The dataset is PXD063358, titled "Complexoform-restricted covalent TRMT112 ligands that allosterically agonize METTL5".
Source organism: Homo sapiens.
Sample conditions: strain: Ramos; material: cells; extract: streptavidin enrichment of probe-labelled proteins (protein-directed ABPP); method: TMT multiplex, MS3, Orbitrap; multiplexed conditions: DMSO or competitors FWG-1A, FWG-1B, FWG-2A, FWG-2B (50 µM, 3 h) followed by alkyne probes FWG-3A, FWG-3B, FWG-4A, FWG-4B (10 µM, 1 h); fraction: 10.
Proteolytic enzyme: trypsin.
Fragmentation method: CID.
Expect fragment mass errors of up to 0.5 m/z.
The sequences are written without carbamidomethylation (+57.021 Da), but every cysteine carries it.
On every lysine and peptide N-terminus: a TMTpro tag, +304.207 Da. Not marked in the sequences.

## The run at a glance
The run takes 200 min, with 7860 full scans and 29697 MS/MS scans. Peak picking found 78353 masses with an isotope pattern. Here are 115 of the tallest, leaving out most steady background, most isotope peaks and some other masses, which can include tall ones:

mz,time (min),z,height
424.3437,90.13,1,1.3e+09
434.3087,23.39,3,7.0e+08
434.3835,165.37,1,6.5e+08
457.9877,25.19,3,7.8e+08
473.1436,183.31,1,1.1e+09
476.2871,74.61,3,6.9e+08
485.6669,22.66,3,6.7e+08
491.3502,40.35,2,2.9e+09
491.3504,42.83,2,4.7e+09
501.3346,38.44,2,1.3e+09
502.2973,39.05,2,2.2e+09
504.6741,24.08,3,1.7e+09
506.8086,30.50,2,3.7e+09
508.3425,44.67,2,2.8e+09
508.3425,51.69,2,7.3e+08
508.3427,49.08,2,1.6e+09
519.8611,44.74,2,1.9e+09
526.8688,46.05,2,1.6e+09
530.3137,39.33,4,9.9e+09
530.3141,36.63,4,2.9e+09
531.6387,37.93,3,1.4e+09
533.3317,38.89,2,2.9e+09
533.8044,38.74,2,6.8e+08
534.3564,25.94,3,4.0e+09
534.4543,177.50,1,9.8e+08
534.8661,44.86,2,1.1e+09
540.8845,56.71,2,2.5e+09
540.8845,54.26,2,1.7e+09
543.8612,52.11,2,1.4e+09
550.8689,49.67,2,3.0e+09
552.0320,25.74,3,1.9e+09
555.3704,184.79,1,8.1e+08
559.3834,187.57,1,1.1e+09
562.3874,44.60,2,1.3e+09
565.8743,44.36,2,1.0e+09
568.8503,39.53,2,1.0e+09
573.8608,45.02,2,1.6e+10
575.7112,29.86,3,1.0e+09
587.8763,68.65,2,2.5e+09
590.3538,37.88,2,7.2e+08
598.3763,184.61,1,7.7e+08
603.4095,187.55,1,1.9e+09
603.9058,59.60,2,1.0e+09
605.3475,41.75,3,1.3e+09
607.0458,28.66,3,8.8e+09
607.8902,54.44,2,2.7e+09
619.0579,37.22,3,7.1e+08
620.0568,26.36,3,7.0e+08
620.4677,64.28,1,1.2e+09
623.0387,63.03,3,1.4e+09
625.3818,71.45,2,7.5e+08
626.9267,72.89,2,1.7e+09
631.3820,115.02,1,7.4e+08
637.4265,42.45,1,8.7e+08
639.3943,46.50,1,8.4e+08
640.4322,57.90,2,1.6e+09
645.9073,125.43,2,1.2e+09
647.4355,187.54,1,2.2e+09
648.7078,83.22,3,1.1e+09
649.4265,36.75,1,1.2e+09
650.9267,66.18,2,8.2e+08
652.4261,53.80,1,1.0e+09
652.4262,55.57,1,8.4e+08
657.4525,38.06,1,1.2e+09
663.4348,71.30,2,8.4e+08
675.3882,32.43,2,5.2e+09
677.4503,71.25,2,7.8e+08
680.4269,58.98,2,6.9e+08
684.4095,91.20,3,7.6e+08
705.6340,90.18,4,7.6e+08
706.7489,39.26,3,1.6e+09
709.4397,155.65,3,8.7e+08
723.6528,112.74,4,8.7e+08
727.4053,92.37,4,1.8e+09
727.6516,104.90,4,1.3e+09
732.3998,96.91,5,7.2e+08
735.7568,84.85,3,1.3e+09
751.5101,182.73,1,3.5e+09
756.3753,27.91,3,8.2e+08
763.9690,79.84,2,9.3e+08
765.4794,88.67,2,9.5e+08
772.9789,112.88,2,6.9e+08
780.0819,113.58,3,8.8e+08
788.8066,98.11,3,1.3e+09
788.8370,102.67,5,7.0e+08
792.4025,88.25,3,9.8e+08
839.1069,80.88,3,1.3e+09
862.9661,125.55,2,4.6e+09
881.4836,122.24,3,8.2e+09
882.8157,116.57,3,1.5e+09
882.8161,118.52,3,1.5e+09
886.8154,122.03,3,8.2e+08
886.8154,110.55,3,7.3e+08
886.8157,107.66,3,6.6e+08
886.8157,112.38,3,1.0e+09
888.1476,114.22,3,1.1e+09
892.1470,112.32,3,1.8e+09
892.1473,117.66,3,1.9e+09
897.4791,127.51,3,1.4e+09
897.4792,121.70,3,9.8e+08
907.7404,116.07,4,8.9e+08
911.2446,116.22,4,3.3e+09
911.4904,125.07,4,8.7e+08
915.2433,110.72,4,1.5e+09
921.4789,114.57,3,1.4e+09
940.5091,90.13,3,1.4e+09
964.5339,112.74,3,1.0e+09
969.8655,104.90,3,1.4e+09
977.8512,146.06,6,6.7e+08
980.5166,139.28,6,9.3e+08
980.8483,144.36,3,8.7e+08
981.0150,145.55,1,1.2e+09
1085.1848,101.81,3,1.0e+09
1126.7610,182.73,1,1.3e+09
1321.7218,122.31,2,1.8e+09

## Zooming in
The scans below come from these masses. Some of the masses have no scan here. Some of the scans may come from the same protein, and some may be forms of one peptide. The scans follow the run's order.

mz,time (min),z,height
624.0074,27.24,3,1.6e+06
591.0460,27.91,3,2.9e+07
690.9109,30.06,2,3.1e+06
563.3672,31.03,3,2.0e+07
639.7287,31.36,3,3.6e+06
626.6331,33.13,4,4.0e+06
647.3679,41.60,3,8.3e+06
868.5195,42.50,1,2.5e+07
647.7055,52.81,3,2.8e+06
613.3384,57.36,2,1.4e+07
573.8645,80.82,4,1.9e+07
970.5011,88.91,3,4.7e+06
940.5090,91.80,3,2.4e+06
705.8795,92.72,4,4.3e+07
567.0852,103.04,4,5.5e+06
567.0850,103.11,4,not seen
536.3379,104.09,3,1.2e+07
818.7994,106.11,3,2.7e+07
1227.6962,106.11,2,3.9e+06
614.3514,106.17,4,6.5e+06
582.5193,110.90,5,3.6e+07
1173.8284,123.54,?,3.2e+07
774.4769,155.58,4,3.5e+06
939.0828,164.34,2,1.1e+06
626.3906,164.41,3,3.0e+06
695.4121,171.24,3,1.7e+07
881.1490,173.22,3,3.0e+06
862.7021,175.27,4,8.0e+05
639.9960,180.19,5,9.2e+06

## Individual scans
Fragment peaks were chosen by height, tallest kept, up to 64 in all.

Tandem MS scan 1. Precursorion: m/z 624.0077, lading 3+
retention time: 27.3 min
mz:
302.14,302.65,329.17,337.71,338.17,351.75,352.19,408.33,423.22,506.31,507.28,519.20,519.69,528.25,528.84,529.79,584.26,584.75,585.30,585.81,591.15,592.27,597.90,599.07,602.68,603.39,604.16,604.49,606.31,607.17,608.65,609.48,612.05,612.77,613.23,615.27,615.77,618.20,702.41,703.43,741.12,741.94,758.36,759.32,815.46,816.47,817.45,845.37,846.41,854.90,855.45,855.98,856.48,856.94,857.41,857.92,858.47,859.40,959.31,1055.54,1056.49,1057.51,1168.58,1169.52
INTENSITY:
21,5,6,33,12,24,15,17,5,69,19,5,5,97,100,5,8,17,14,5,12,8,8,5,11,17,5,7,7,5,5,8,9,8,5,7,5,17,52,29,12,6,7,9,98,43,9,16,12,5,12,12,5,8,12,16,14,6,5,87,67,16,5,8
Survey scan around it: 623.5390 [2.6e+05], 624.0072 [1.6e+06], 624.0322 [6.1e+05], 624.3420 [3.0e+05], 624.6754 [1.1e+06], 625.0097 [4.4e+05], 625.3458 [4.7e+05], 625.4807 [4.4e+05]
Top hit: SNPVIPISSSNHSAR
Chance of being right: 99%
Next best: none found
Ion assignments:
y5: 584.26
y7: 758.36
y8: 845.37
y10: 1055.54
y10²⁺: 528.25
y11: 1168.58
y11²⁺: 584.75
b2: 506.31
b3: 603.39
b3²⁺: 302.14
b4: 702.41
b4²⁺: 351.75
b5: 815.46
b5²⁺: 408.33
precursor-H2O³⁺: 618.20
b2 M+1: 507.28
b4 M+1: 703.43
b5 M+1: 816.47
y10 M+1: 1056.49

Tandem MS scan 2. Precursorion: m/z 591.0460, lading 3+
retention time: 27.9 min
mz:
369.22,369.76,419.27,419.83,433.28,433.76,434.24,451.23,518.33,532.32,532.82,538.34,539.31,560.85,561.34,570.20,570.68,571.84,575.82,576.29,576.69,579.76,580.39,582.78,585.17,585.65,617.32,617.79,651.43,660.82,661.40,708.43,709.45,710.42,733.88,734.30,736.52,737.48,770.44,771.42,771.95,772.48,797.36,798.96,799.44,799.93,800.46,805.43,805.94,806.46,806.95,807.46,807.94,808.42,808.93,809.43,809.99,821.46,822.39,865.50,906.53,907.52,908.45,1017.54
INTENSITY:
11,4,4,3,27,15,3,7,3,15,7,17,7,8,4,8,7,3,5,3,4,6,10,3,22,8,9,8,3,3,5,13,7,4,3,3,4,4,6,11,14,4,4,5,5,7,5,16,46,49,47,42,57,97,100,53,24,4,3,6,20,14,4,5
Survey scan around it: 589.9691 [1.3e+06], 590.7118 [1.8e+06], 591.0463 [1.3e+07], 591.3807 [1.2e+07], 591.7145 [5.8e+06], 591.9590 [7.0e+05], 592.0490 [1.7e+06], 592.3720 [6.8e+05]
Top hit: KQPTGLSK
Chance of being right: 99%
Next best: none found
Ion assignments:
y1: 451.23
y2: 538.34
y3: 651.43
y4: 708.43
y6: 906.53
b1²⁺: 369.22
b2: 865.50
b2²⁺: 433.76
b4²⁺: 532.32
b5²⁺: 560.85
b6²⁺: 617.32
precursor-H2O³⁺: 585.17
y2 M+1: 539.31
y6 M+1: 907.52

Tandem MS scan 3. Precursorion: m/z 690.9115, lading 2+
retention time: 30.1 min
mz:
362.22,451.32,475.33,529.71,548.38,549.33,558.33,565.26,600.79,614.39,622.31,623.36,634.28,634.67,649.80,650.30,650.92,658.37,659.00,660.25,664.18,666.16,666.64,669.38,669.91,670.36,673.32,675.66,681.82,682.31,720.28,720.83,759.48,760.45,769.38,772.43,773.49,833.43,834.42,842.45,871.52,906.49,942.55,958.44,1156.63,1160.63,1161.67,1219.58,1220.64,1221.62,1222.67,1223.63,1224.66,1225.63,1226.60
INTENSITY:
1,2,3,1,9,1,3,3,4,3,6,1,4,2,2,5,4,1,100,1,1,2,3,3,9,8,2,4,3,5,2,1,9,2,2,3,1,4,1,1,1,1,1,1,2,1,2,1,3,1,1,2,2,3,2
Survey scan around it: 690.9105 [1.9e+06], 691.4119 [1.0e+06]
Top hit: no confident match

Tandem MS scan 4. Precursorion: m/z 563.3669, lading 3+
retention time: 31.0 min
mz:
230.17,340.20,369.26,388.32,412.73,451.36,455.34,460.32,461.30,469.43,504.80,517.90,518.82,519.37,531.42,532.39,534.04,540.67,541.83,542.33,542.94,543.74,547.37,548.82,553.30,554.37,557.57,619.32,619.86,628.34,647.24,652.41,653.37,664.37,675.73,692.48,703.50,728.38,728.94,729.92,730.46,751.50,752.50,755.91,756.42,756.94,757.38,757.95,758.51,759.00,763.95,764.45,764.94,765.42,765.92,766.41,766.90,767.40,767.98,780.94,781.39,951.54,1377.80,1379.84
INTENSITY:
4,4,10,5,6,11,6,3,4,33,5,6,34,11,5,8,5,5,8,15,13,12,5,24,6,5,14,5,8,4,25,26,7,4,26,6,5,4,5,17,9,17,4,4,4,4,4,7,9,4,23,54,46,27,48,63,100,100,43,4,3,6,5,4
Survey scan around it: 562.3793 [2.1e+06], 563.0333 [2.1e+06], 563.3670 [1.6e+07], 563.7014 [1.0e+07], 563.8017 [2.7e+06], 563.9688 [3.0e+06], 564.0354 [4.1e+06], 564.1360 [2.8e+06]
Top hit: KSLVSNK
Chance of being right: 90%
Next best: none found
Ion assignments:
y1: 451.36
y3: 652.41
y4: 751.50
y6: 951.54
b1²⁺: 369.26
b3²⁺: 469.43
b4²⁺: 518.82
y2-H2O: 547.37
precursor-H2O³⁺: 557.57
y3 M+1: 653.37
y4 M+1: 752.50

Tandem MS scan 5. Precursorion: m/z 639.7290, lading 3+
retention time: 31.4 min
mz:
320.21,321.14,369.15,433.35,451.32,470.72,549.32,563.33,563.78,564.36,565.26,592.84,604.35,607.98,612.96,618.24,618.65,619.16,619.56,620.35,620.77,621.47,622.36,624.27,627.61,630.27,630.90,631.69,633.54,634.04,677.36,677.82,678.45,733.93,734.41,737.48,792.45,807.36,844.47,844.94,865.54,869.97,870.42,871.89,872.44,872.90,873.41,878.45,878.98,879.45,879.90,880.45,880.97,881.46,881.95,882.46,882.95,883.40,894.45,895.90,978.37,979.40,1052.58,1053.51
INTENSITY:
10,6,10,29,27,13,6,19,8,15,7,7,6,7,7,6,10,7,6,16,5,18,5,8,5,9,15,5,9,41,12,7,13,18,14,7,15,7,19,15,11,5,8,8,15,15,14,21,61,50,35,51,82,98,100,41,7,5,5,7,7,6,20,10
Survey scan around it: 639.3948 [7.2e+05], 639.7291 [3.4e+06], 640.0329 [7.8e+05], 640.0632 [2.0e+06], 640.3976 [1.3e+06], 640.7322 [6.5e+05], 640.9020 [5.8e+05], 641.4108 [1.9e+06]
Top hit: KQPYNNLK
Chance of being right: 99%
Next best: none found
Ion assignments:
y1: 451.32
y3: 678.45
y4: 792.45
y6: 1052.58
b1: 737.48
b1²⁺: 369.15
b2: 865.54
b4²⁺: 563.33
b5²⁺: 620.35
b6²⁺: 677.36
b7²⁺: 733.93
b2²⁺ or y1-H2O: 433.35
precursor-H2O³⁺: 634.04
y6 M+1: 1053.51

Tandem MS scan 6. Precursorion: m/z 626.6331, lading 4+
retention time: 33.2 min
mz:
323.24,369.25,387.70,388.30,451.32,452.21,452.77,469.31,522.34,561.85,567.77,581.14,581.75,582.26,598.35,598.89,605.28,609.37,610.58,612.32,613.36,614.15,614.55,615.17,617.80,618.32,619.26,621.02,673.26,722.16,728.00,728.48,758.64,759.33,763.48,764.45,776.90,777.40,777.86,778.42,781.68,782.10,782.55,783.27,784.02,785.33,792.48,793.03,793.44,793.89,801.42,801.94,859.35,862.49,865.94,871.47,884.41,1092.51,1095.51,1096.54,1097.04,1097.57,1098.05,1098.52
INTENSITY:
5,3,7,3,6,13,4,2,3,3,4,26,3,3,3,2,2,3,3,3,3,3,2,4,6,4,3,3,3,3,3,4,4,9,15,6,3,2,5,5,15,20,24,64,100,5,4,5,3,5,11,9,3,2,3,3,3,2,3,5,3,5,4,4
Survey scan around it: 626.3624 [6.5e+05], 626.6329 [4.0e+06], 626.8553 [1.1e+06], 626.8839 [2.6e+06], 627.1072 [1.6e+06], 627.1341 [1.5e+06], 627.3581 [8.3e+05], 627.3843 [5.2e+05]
Top hit: KAENAWKPSQK
Chance of being right: 95%
Next best: none found
Ion assignments:
y1: 451.32
y4: 763.48
y8²⁺: 784.02
b7³⁺: 581.14
y4 M+1: 764.45

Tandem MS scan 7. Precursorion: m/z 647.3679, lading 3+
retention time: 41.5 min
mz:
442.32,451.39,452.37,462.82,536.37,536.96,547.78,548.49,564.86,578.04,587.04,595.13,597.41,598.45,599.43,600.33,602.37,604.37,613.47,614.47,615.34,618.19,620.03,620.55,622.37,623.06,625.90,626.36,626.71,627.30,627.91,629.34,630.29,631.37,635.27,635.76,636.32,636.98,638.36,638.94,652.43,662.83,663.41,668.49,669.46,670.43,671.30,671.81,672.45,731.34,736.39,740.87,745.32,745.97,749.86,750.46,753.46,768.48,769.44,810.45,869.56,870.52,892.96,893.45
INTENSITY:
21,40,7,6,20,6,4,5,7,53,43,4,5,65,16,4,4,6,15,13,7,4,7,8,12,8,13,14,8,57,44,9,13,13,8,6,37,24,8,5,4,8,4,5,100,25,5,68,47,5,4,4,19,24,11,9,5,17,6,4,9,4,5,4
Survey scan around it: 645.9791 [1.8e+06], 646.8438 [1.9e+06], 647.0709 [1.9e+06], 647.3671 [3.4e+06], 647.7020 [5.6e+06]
Top hit: HPLTGGGM(ox)TVAFK
Chance of being right: 99%
Next best: none found
Ion assignments:
y1: 451.39
y2: 598.45
y3: 669.46
y4: 768.48
y5: 869.56
y12²⁺: 749.86
b1: 442.32
b4: 753.46
b5: 810.45
b7²⁺: 462.82
b8²⁺: 536.37
b9²⁺: 587.04
b10²⁺: 636.32
b11²⁺: 671.81
b12²⁺: 745.32
b9-H2O²⁺: 578.04
y1 M+1: 452.37
y2 M+1: 599.43
y3 M+1: 670.43
y4 M+1: 769.44
y5 M+1: 870.52

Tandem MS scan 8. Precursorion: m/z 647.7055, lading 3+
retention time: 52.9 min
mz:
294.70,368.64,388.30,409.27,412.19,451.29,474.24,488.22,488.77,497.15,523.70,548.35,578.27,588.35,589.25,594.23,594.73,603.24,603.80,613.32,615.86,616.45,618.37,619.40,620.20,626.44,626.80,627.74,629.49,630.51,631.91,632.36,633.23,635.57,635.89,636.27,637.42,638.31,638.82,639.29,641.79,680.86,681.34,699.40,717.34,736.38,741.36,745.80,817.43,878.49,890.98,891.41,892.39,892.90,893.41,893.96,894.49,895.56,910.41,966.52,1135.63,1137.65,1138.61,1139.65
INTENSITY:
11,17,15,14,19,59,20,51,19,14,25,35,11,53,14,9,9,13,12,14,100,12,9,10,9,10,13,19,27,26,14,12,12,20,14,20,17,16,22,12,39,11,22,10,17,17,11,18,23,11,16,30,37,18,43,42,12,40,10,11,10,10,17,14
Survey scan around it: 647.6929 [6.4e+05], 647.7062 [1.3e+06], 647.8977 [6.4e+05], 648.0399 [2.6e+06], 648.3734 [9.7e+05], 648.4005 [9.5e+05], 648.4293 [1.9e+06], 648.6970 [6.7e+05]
Top hit: AFNVSSTLTQHK
Chance of being right: 99%
Next best: none found
Ion assignments:
y1: 451.29
y2: 588.35
y4: 817.43
y8²⁺: 603.24
b4: 736.38
b6: 910.41
b9²⁺: 613.32
b11²⁺: 745.80
y3-NH3: 699.40
b3-H2O: 619.40
precursor-H2O³⁺: 641.79
y2 M+1: 589.25

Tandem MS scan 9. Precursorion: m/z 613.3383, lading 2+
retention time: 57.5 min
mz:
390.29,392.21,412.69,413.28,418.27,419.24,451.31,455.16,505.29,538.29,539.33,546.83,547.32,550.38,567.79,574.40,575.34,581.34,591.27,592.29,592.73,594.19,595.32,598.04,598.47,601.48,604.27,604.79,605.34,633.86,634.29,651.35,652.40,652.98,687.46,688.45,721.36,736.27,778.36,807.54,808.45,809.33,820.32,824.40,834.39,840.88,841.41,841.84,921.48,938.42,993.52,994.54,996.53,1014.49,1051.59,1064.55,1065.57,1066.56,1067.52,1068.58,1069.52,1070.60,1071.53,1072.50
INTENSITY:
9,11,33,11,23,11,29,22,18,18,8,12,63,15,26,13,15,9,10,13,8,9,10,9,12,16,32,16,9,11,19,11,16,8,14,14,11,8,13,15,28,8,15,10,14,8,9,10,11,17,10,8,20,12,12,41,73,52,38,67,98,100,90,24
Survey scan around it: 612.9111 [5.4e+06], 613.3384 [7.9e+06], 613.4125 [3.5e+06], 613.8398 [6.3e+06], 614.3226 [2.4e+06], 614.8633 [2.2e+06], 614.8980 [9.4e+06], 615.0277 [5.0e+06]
Top hit: SLSESAATR
Chance of being right: 65%
Next best: none found
Ion assignments:
y4: 418.27
y6: 634.29
y8: 834.39
b1: 392.21
b3: 592.29
b5: 808.45
b8: 1051.59
b3-H2O: 574.40
y5 or b2: 505.29
y7 or b4: 721.36
precursor-H2O²⁺: 604.27
b5 M+1: 809.33

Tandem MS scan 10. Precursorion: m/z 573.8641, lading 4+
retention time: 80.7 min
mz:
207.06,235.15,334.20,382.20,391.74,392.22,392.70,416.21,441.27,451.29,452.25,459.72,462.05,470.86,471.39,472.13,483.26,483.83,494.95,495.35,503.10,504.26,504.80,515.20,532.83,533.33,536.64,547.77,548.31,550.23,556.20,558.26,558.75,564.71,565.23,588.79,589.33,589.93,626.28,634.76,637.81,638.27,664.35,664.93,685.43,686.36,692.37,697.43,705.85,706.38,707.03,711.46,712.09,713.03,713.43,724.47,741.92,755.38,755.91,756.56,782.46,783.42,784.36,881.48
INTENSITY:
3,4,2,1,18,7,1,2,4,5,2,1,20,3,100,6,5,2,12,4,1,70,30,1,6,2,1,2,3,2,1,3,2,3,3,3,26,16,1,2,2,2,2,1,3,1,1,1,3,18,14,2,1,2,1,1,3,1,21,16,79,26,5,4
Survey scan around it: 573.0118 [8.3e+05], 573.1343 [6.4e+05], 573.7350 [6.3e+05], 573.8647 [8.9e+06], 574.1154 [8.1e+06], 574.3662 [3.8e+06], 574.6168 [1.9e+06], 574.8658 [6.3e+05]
Top hit: VKEVLPHVPLGVIQR
Chance of being right: 99%
Next best: none found
Ion assignments:
y6: 685.43
y7: 782.46
y7²⁺: 391.74
y8: 881.48
y8²⁺: 441.27
y10²⁺: 558.26
b4²⁺: 532.83
b5²⁺: 589.33
b7²⁺: 706.38
b7³⁺: 471.39
b8²⁺: 755.91
b8³⁺: 504.26
y6 M+1: 686.36
y7 M+1: 783.42

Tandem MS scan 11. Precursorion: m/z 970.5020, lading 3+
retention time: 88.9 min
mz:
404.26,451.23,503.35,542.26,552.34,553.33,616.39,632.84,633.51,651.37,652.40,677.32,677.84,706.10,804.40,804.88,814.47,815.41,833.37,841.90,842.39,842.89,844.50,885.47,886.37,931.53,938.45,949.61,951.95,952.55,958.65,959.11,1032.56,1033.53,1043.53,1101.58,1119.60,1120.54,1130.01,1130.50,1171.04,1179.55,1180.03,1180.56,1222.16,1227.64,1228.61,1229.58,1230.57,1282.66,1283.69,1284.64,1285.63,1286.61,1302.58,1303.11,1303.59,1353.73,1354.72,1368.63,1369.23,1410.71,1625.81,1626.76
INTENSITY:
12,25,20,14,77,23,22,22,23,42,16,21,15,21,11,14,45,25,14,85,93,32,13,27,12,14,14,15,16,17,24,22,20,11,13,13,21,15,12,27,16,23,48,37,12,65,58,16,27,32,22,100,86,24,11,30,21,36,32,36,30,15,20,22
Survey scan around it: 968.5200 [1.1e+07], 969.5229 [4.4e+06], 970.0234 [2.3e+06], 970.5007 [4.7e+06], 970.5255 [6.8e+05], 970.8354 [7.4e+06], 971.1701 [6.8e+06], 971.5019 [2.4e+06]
Top hit: VVINNSTSYAGSQGPSASAYVTYIR
Chance of being right: 99%
Next best: none found
Ion assignments:
y3: 451.23
y4: 552.34
y5: 651.37
y6: 814.47
y7: 885.47
y9: 1043.53
y10: 1130.50
y11: 1227.64
y12: 1284.64
b1: 404.26
b2: 503.35
b3: 616.39
b5: 844.50
b6: 931.53
b7: 1032.56
b8: 1119.60
b9: 1282.66
b10: 1353.73
b11: 1410.71
b13: 1625.81
b14²⁺: 842.39
b20²⁺: 1130.01
b21²⁺: 1180.03
b22²⁺: 1230.57
b24²⁺: 1368.63
b8-H2O: 1101.58
b13-H2O²⁺: 804.40
y4 M+1: 553.33
y5 M+1: 652.40
y6 M+1: 815.41
y7 M+1: 886.37
b8 M+1: 1120.54
y11 M+1: 1228.61
b9 M+1: 1283.69
y12 M+1: 1285.63
b10 M+1: 1354.72
b13 M+1: 1626.76

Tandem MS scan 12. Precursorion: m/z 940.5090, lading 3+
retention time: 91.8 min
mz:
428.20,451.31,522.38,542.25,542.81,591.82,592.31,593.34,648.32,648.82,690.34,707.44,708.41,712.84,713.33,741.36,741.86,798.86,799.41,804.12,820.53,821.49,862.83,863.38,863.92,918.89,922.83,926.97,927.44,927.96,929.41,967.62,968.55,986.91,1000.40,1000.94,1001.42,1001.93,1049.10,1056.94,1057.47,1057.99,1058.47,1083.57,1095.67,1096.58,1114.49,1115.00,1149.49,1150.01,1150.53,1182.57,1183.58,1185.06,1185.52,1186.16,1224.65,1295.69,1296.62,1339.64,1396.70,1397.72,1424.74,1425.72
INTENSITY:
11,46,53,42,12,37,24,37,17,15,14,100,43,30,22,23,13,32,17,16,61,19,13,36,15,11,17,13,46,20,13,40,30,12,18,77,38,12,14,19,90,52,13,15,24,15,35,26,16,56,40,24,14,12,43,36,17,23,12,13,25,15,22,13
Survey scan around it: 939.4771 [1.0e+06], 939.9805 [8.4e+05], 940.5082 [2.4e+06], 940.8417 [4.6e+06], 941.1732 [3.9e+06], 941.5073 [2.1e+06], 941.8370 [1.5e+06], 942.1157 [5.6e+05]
Top hit: LGEHNIDVLEGNEQFINAAK
Chance of being right: 99%
Next best: none found
Ion assignments:
y1: 451.31
y2: 522.38
y3: 593.34
y4: 707.44
y5: 820.53
y6: 967.62
y7: 1095.67
y8: 1224.65
b5²⁺: 428.20
b7: 1083.57
b7²⁺: 542.25
b8: 1182.57
b8²⁺: 591.82
b9: 1295.69
b9²⁺: 648.32
b10: 1424.74
b10²⁺: 712.84
b11²⁺: 741.86
b12²⁺: 798.86
b13²⁺: 863.38
b14²⁺: 927.44
b15²⁺: 1000.94
b16²⁺: 1057.47
b17²⁺: 1114.49
b18²⁺: 1150.01
b19²⁺: 1185.52
y4 M+1: 708.41
y5 M+1: 821.49
y7 M+1: 1096.58
b8 M+1: 1183.58
b9 M+1: 1296.62
b10 M+1: 1425.72

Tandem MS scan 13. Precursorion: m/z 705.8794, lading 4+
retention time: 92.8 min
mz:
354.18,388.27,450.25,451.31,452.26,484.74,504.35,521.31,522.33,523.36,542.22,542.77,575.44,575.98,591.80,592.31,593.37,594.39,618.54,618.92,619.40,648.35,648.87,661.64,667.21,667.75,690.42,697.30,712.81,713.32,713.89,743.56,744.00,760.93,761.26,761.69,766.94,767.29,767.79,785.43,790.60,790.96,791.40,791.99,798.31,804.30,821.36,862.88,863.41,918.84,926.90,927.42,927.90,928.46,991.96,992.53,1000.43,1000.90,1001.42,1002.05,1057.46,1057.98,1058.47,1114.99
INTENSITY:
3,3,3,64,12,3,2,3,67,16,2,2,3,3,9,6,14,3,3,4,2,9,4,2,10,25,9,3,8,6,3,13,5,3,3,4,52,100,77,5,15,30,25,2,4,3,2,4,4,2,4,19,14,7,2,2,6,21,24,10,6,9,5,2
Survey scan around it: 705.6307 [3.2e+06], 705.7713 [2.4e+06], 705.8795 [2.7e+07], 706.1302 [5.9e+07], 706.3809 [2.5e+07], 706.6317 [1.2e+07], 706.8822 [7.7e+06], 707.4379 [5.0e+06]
Top hit: LGEHNIDVLEGNEQ(deam)FINAAK
Chance of being right: 40%
Next best: LGEHNIDVLEGN(deam)EQFINAAK [30%]; LGEHN(deam)IDVLEGNEQFINAAK [15%]; LGEHNIDVLEGNEQFIN(deam)AAK [10%]
Ion assignments (top candidate):
y1: 451.31
y2: 522.33
y3: 593.37
b8²⁺: 591.80
b9²⁺: 648.35
b10²⁺: 712.81
b12²⁺: 798.31
b13²⁺: 862.88
b14²⁺: 927.90
b15²⁺: 1001.42
b16²⁺: 1057.98
y2-H2O: 504.35
y3-H2O: 575.44
y4-NH3 or y10-NH3²⁺: 690.42
y1 M+1: 452.26
y2 M+1: 523.36
y3 M+1: 594.39

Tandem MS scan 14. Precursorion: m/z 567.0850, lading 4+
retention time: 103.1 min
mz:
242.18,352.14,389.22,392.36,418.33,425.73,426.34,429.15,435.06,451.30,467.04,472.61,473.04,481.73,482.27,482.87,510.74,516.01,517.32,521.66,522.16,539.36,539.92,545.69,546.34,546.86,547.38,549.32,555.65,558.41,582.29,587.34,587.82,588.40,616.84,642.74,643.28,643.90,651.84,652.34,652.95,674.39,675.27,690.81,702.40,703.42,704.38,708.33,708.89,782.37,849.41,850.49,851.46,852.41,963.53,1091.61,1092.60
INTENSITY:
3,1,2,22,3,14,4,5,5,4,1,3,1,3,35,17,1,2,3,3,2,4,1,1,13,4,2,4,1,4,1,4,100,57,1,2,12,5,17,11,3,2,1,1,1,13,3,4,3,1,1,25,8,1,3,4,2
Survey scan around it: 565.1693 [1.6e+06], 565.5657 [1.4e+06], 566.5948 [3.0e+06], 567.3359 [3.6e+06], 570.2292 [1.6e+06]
Top hit: IVGEFLQPGGYHVLK
Chance of being right: 99%
Next best: none found
Ion assignments:
y1: 451.30
y7²⁺: 539.36
y8²⁺: 587.82
y8³⁺: 392.36
y10²⁺: 708.33
b1: 418.33
b2: 517.32
b4: 703.42
b5: 850.49
b5²⁺: 425.73
b7: 1091.61
y5²⁺ or b6²⁺: 482.27
y9²⁺ or b10²⁺: 651.84
b4 M+1: 704.38
b7 M+1: 1092.60

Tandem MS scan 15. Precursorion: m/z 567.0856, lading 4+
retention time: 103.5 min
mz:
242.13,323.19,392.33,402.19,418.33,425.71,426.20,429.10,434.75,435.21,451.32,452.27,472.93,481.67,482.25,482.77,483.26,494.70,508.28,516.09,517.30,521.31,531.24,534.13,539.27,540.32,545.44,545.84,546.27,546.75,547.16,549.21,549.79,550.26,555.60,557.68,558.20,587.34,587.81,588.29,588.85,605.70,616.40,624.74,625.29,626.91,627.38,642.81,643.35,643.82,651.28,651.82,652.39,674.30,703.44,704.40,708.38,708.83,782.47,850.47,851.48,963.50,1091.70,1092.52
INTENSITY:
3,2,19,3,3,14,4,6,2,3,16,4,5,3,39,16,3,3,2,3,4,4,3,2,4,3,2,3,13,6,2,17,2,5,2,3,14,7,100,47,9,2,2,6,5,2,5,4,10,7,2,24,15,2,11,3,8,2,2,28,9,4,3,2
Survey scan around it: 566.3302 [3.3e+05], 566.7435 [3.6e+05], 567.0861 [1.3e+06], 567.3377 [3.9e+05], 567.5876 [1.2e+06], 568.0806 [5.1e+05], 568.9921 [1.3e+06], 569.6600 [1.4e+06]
The same precursor as scan 14 and at about the same time. Recurring here: that scan's b5, b5²⁺, b7, y1, y7²⁺, y8²⁺, y8³⁺ and y10²⁺.
Top hit: IVGEFLQPGGYHVLK
Chance of being right: 99%
Next best: none found
Ion assignments:
y1: 451.32
y7²⁺: 539.27
y8²⁺: 587.81
y8³⁺: 392.33
y10²⁺: 708.38
b1: 418.33
b2: 517.30
b4: 703.44
b5: 850.47
b5²⁺: 425.71
b7: 1091.70
y4-H2O: 782.47
y5²⁺ or b6²⁺: 482.25
b10²⁺ or y9²⁺: 651.82
y1 M+1: 452.27
b4 M+1: 704.40
b7 M+1: 1092.52

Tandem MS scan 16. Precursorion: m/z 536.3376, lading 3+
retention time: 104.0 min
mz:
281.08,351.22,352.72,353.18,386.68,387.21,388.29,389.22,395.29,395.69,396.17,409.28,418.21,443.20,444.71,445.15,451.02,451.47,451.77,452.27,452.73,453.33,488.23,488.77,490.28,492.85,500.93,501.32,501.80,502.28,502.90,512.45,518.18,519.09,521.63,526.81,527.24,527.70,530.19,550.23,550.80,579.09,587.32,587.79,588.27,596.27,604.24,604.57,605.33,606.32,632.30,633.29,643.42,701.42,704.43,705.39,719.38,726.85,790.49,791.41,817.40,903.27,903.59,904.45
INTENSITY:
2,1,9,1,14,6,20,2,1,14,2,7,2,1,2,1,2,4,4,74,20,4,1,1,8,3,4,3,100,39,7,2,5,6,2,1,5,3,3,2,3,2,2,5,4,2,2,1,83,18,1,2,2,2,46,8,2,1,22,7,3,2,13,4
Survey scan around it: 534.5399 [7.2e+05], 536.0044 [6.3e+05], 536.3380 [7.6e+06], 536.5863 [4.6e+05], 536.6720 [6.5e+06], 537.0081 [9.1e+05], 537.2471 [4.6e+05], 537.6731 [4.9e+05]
Top hit: no reliable match

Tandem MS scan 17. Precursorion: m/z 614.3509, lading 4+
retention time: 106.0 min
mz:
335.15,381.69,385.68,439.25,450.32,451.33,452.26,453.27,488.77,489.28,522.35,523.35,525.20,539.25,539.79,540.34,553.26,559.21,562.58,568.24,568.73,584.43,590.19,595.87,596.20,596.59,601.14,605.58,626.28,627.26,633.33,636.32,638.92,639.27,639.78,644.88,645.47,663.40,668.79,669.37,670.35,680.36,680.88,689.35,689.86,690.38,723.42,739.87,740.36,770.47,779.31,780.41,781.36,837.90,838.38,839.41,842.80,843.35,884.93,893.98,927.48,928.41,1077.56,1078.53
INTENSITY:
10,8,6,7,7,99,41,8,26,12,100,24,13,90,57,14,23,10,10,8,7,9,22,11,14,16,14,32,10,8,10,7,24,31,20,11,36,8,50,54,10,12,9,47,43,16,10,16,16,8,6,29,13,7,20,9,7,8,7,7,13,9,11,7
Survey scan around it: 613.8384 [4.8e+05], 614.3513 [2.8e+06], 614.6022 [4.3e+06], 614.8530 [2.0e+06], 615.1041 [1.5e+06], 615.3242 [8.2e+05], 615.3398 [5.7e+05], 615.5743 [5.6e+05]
Top hit: FPSSGPVTPQPTALTFAK
Chance of being right: 99%
Next best: none found
Ion assignments:
y1: 451.33
y2: 522.35
y3: 669.37
y4: 770.47
y4²⁺: 385.68
y10²⁺: 689.35
y11²⁺: 739.87
y13²⁺: 837.90
b3: 636.32
b4: 723.42
b5: 780.41
b6²⁺: 439.25
b8: 1077.56
b8²⁺: 539.25
b15²⁺: 893.98
y2 M+1: 523.35
y3 M+1: 670.35
b5 M+1: 781.36
b8 M+1: 1078.53

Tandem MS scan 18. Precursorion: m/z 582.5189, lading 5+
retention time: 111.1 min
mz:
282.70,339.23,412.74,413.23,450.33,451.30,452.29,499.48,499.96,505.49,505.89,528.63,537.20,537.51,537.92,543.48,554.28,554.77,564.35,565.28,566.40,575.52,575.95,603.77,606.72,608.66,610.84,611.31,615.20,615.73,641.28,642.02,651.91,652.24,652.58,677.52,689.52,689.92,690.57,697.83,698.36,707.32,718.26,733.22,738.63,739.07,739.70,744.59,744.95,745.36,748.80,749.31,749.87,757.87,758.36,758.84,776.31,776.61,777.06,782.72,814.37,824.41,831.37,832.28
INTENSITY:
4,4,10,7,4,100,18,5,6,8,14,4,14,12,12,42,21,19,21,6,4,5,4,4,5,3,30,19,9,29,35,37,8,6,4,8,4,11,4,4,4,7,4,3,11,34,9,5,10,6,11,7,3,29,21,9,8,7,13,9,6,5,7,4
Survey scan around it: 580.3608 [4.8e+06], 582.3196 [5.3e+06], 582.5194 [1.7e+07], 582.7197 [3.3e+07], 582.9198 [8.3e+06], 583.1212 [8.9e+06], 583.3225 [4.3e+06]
Top hit: IITHPNFN(deam)GNTLDNDIM(ox)LIK
Chance of being right: 55%
Next best: IITHPN(deam)FNGNTLDNDIM(ox)LIK [15%]; IITHPNFNGN(deam)TLDNDIM(ox)LIK [10%]
Ion assignments (top candidate):
y1: 451.30
y2: 564.35
y3: 677.52
y4: 824.41
y4²⁺: 412.74
b11²⁺: 757.87
y10²⁺ or b11-H2O²⁺: 748.80
y1 M+1: 452.29
y2 M+1: 565.28

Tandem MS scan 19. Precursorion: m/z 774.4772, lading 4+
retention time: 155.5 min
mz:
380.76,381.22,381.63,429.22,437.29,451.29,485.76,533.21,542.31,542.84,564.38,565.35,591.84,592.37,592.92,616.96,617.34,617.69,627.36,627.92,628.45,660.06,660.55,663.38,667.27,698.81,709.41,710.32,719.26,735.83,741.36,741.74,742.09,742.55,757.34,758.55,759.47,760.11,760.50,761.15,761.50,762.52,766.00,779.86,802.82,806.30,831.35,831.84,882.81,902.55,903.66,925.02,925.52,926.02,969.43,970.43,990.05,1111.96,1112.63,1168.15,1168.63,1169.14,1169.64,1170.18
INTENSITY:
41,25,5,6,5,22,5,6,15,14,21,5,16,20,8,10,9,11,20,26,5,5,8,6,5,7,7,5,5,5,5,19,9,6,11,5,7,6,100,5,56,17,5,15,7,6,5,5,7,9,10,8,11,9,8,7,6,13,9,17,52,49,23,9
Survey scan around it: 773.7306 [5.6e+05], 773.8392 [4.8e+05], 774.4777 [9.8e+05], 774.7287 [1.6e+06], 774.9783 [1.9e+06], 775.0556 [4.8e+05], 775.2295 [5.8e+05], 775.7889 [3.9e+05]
Top hit: TLAGLPLLVAYKEDEIPVLK
Chance of being right: 90%
Next best: none found
Ion assignments:
y1: 451.29
y2: 564.38
y3: 663.38
y5²⁺: 437.29
b10²⁺: 627.36
b12²⁺: 925.52
b15²⁺: 1111.96
y4²⁺ or b5²⁺: 380.76
y4 or b5: 760.50
y15²⁺ or b16²⁺: 1168.15
y2 M+1: 565.35

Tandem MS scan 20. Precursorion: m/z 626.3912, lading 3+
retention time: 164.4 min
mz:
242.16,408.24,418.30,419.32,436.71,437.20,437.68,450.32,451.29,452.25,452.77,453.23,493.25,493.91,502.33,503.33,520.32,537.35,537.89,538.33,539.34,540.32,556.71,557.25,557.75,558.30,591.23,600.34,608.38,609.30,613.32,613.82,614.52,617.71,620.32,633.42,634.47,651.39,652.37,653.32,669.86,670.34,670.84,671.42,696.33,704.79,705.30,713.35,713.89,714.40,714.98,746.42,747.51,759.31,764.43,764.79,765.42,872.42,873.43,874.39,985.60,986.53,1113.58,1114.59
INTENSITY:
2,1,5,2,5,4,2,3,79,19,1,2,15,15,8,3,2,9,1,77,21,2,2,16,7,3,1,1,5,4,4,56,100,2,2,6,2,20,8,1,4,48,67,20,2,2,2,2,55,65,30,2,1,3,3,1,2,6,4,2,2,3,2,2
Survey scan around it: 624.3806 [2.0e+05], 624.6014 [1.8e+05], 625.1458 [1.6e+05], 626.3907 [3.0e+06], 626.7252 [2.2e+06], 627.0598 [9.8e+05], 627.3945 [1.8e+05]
Top hit: IPEDILQLLSK
Chance of being right: 99%
Next best: none found
Ion assignments:
y1: 451.29
y2: 538.33
y3: 651.39
y4: 764.43
b1: 418.30
b4: 759.31
b5: 872.42
b5²⁺: 436.71
b6: 985.60
b6²⁺: 493.25
b7: 1113.58
b7²⁺: 557.25
b8²⁺: 613.82
b9²⁺: 670.84
b10²⁺: 714.40
y3-H2O: 633.42
y8-H2O²⁺: 608.38
b1 M+1: 419.32
y1 M+1: 452.25
y2 M+1: 539.34
y3-H2O M+1: 634.47
y3 M+1: 652.37

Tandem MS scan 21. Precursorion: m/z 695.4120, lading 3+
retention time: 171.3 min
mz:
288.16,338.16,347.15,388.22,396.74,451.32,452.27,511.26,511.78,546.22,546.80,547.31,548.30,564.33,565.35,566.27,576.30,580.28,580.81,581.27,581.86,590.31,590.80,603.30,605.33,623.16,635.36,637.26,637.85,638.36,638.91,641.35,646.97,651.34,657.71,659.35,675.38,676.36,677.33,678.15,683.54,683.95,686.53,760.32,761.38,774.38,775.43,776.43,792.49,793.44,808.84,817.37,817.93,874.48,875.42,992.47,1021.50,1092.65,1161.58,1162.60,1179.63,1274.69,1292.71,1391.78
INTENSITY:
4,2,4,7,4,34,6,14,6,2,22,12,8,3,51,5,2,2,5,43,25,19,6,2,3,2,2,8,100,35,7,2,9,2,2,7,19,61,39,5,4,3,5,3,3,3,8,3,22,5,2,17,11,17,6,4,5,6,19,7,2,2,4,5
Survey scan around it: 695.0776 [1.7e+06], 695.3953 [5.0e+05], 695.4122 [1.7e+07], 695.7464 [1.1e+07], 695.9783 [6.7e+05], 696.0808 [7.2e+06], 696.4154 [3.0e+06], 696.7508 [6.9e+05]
Top hit: ILDDIFASLVQNK
Chance of being right: 99%
Next best: none found
Ion assignments:
y1: 451.32
y2: 565.35
y4: 792.49
y4²⁺: 396.74
y6: 992.47
b4: 761.38
b5: 874.48
b6: 1021.50
b6²⁺: 511.26
b7: 1092.65
b7²⁺: 546.80
b8: 1179.63
b8²⁺: 590.31
b9: 1292.71
b9²⁺: 646.97
b10: 1391.78
b12²⁺: 817.37
y3-H2O: 675.38
y3-NH3: 676.36
y4-NH3: 775.43
b8-H2O: 1161.58
b8-H2O²⁺: 581.27
b9-H2O: 1274.69
b9-H2O²⁺: 637.85
y1 M+1: 452.27
y2 M+1: 566.27
y4-NH3 M+1: 776.43
y4 M+1: 793.44
b5 M+1: 875.42
b8-H2O M+1: 1162.60

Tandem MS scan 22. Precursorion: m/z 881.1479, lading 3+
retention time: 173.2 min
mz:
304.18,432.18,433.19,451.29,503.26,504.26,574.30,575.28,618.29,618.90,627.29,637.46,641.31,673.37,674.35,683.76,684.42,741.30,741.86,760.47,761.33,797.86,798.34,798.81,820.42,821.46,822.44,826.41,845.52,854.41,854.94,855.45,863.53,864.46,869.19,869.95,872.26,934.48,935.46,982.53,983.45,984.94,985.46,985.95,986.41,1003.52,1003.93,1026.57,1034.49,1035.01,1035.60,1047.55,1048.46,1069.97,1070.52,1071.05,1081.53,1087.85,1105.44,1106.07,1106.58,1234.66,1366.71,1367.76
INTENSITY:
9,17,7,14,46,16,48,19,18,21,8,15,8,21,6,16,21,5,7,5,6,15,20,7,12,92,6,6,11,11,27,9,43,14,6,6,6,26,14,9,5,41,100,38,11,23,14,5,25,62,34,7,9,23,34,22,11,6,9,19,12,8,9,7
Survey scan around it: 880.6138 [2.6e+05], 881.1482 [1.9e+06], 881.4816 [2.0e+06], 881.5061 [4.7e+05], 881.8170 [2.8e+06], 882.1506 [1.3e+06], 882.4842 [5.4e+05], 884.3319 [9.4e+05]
Top hit: QM(ox)VFGVVTAIDLLNFVAAQER
Chance of being right: 99%
Next best: none found
Ion assignments:
y2: 304.18
y3: 432.18
y4: 503.26
y5: 574.30
y6: 673.37
y7: 820.42
y8: 934.48
y9: 1047.55
b4: 826.41
b6: 982.53
b7: 1081.53
b10: 1366.71
b10²⁺: 683.76
b11²⁺: 741.30
b12²⁺: 797.86
b13²⁺: 854.94
b15²⁺: 985.46
b16²⁺: 1035.01
b17²⁺: 1070.52
b18²⁺: 1106.07
b20²⁺: 1234.66
y15-H2O²⁺: 821.46
b13-H2O²⁺: 845.52
y4 M+1: 504.26
y5 M+1: 575.28
y6 M+1: 674.35
y8 M+1: 935.46
b6 M+1: 983.45
b10 M+1: 1367.76

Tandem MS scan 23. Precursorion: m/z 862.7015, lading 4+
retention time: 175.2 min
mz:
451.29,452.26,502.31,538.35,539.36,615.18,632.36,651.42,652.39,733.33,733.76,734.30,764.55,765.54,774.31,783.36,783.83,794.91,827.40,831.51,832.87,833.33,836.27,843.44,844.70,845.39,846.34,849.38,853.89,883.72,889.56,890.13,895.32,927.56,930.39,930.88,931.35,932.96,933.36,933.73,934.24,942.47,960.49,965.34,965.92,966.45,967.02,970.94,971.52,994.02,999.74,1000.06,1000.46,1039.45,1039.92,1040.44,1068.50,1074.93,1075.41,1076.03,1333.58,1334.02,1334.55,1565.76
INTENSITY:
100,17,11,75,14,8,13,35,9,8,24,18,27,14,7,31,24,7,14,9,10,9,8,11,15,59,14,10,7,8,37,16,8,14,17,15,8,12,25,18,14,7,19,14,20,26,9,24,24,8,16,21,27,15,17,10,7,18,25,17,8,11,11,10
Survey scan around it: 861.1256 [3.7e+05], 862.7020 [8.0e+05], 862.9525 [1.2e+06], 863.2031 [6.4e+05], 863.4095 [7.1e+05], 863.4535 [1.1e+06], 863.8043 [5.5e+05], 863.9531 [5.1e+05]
Top hit: VDLTQVM(ox)DDEVFM(ox)AFASYATIILSK
Chance of being right: 90%
Next best: none found
Ion assignments:
y1: 451.29
y2: 538.35
y3: 651.42
y4: 764.55
y12²⁺: 794.91
b3: 632.36
b4: 733.33
b6: 960.49
b11: 1565.76
b11²⁺: 783.36
b13²⁺: 930.39
b14²⁺: 966.45
b15²⁺: 1039.45
b16²⁺: 1074.93
b5-H2O: 843.44
b21-H2O²⁺: 1333.58
y1 M+1: 452.26
y2 M+1: 539.36
y3 M+1: 652.39
y4 M+1: 765.54

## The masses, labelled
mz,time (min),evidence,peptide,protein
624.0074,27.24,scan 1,SNPVIPISSSNHSAR,CNOT4
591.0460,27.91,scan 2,KQPTGLSK,MMTAG2
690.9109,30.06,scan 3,unassigned,-
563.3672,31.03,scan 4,KSLVSNK,SQLE
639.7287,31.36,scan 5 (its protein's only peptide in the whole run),KQPYNNLK,CDK10 (rests on one peptide)
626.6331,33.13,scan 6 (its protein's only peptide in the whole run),KAENAWKPSQK,EIF4G3 (rests on one peptide)
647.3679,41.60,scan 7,HPLTGGGM(ox)TVAFK,SQLE
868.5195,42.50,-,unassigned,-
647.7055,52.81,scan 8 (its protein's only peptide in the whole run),AFNVSSTLTQHK,ZNF724 (rests on one peptide)
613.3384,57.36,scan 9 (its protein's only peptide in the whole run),SLSESAATR (uncertain),"RGS12, if the peptide is right (rests on one peptide)"
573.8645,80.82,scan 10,VKEVLPHVPLGVIQR,AUP1
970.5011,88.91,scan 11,VVINNSTSYAGSQGPSASAYVTYIR,CNOT4
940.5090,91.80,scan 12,LGEHNIDVLEGNEQFINAAK,"Trypsin (P00761) of Sus scrofa, a contaminant"
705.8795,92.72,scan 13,LGEHNIDVLEGNEQ(deam)FINAAK (site uncertain),"Trypsin (P00761) of Sus scrofa, a contaminant"
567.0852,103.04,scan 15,IVGEFLQPGGYHVLK,SQLE
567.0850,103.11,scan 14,IVGEFLQPGGYHVLK,SQLE
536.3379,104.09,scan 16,unassigned,-
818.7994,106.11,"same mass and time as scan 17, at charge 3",FPSSGPVTPQPTALTFAK,AUP1
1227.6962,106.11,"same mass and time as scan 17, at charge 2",FPSSGPVTPQPTALTFAK,AUP1
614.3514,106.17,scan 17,FPSSGPVTPQPTALTFAK,AUP1
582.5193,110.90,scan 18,IITHPNFN(deam)GNTLDNDIM(ox)LIK (uncertain),"Trypsin (P00761) of Sus scrofa, a contaminant, if the peptide is right"
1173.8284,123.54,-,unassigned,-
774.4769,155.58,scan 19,TLAGLPLLVAYKEDEIPVLK,EIF5B
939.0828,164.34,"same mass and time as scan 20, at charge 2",IPEDILQLLSK,SKA3
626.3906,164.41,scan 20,IPEDILQLLSK,SKA3
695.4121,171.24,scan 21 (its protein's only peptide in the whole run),ILDDIFASLVQNK,KDM3A (rests on one peptide)
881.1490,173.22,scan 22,QM(ox)VFGVVTAIDLLNFVAAQER,CBS
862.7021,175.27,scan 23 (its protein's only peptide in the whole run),VDLTQVM(ox)DDEVFM(ox)AFASYATIILSK,MGST1 (rests on one peptide)
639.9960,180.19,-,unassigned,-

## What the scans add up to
- Scans 1 and 11: 2 peptides of CCR4-NOT transcription complex subunit 4 (CNOT4, O95628). These scans cover residues 141-165 and 309-323 of its 575 residues.
- Scans 4, 7, 14 and 15: 3 peptides of Squalene monooxygenase (SQLE, Q14534). These scans cover residues 162-176, 293-299 and 414-426 of its 574 residues.
- Scans 10 and 17: 2 peptides of Lipid droplet-regulating VLDL assembly factor AUP1 (AUP1, Q9Y679). These scans cover residues 304-318 and 360-377 of its 410 residues.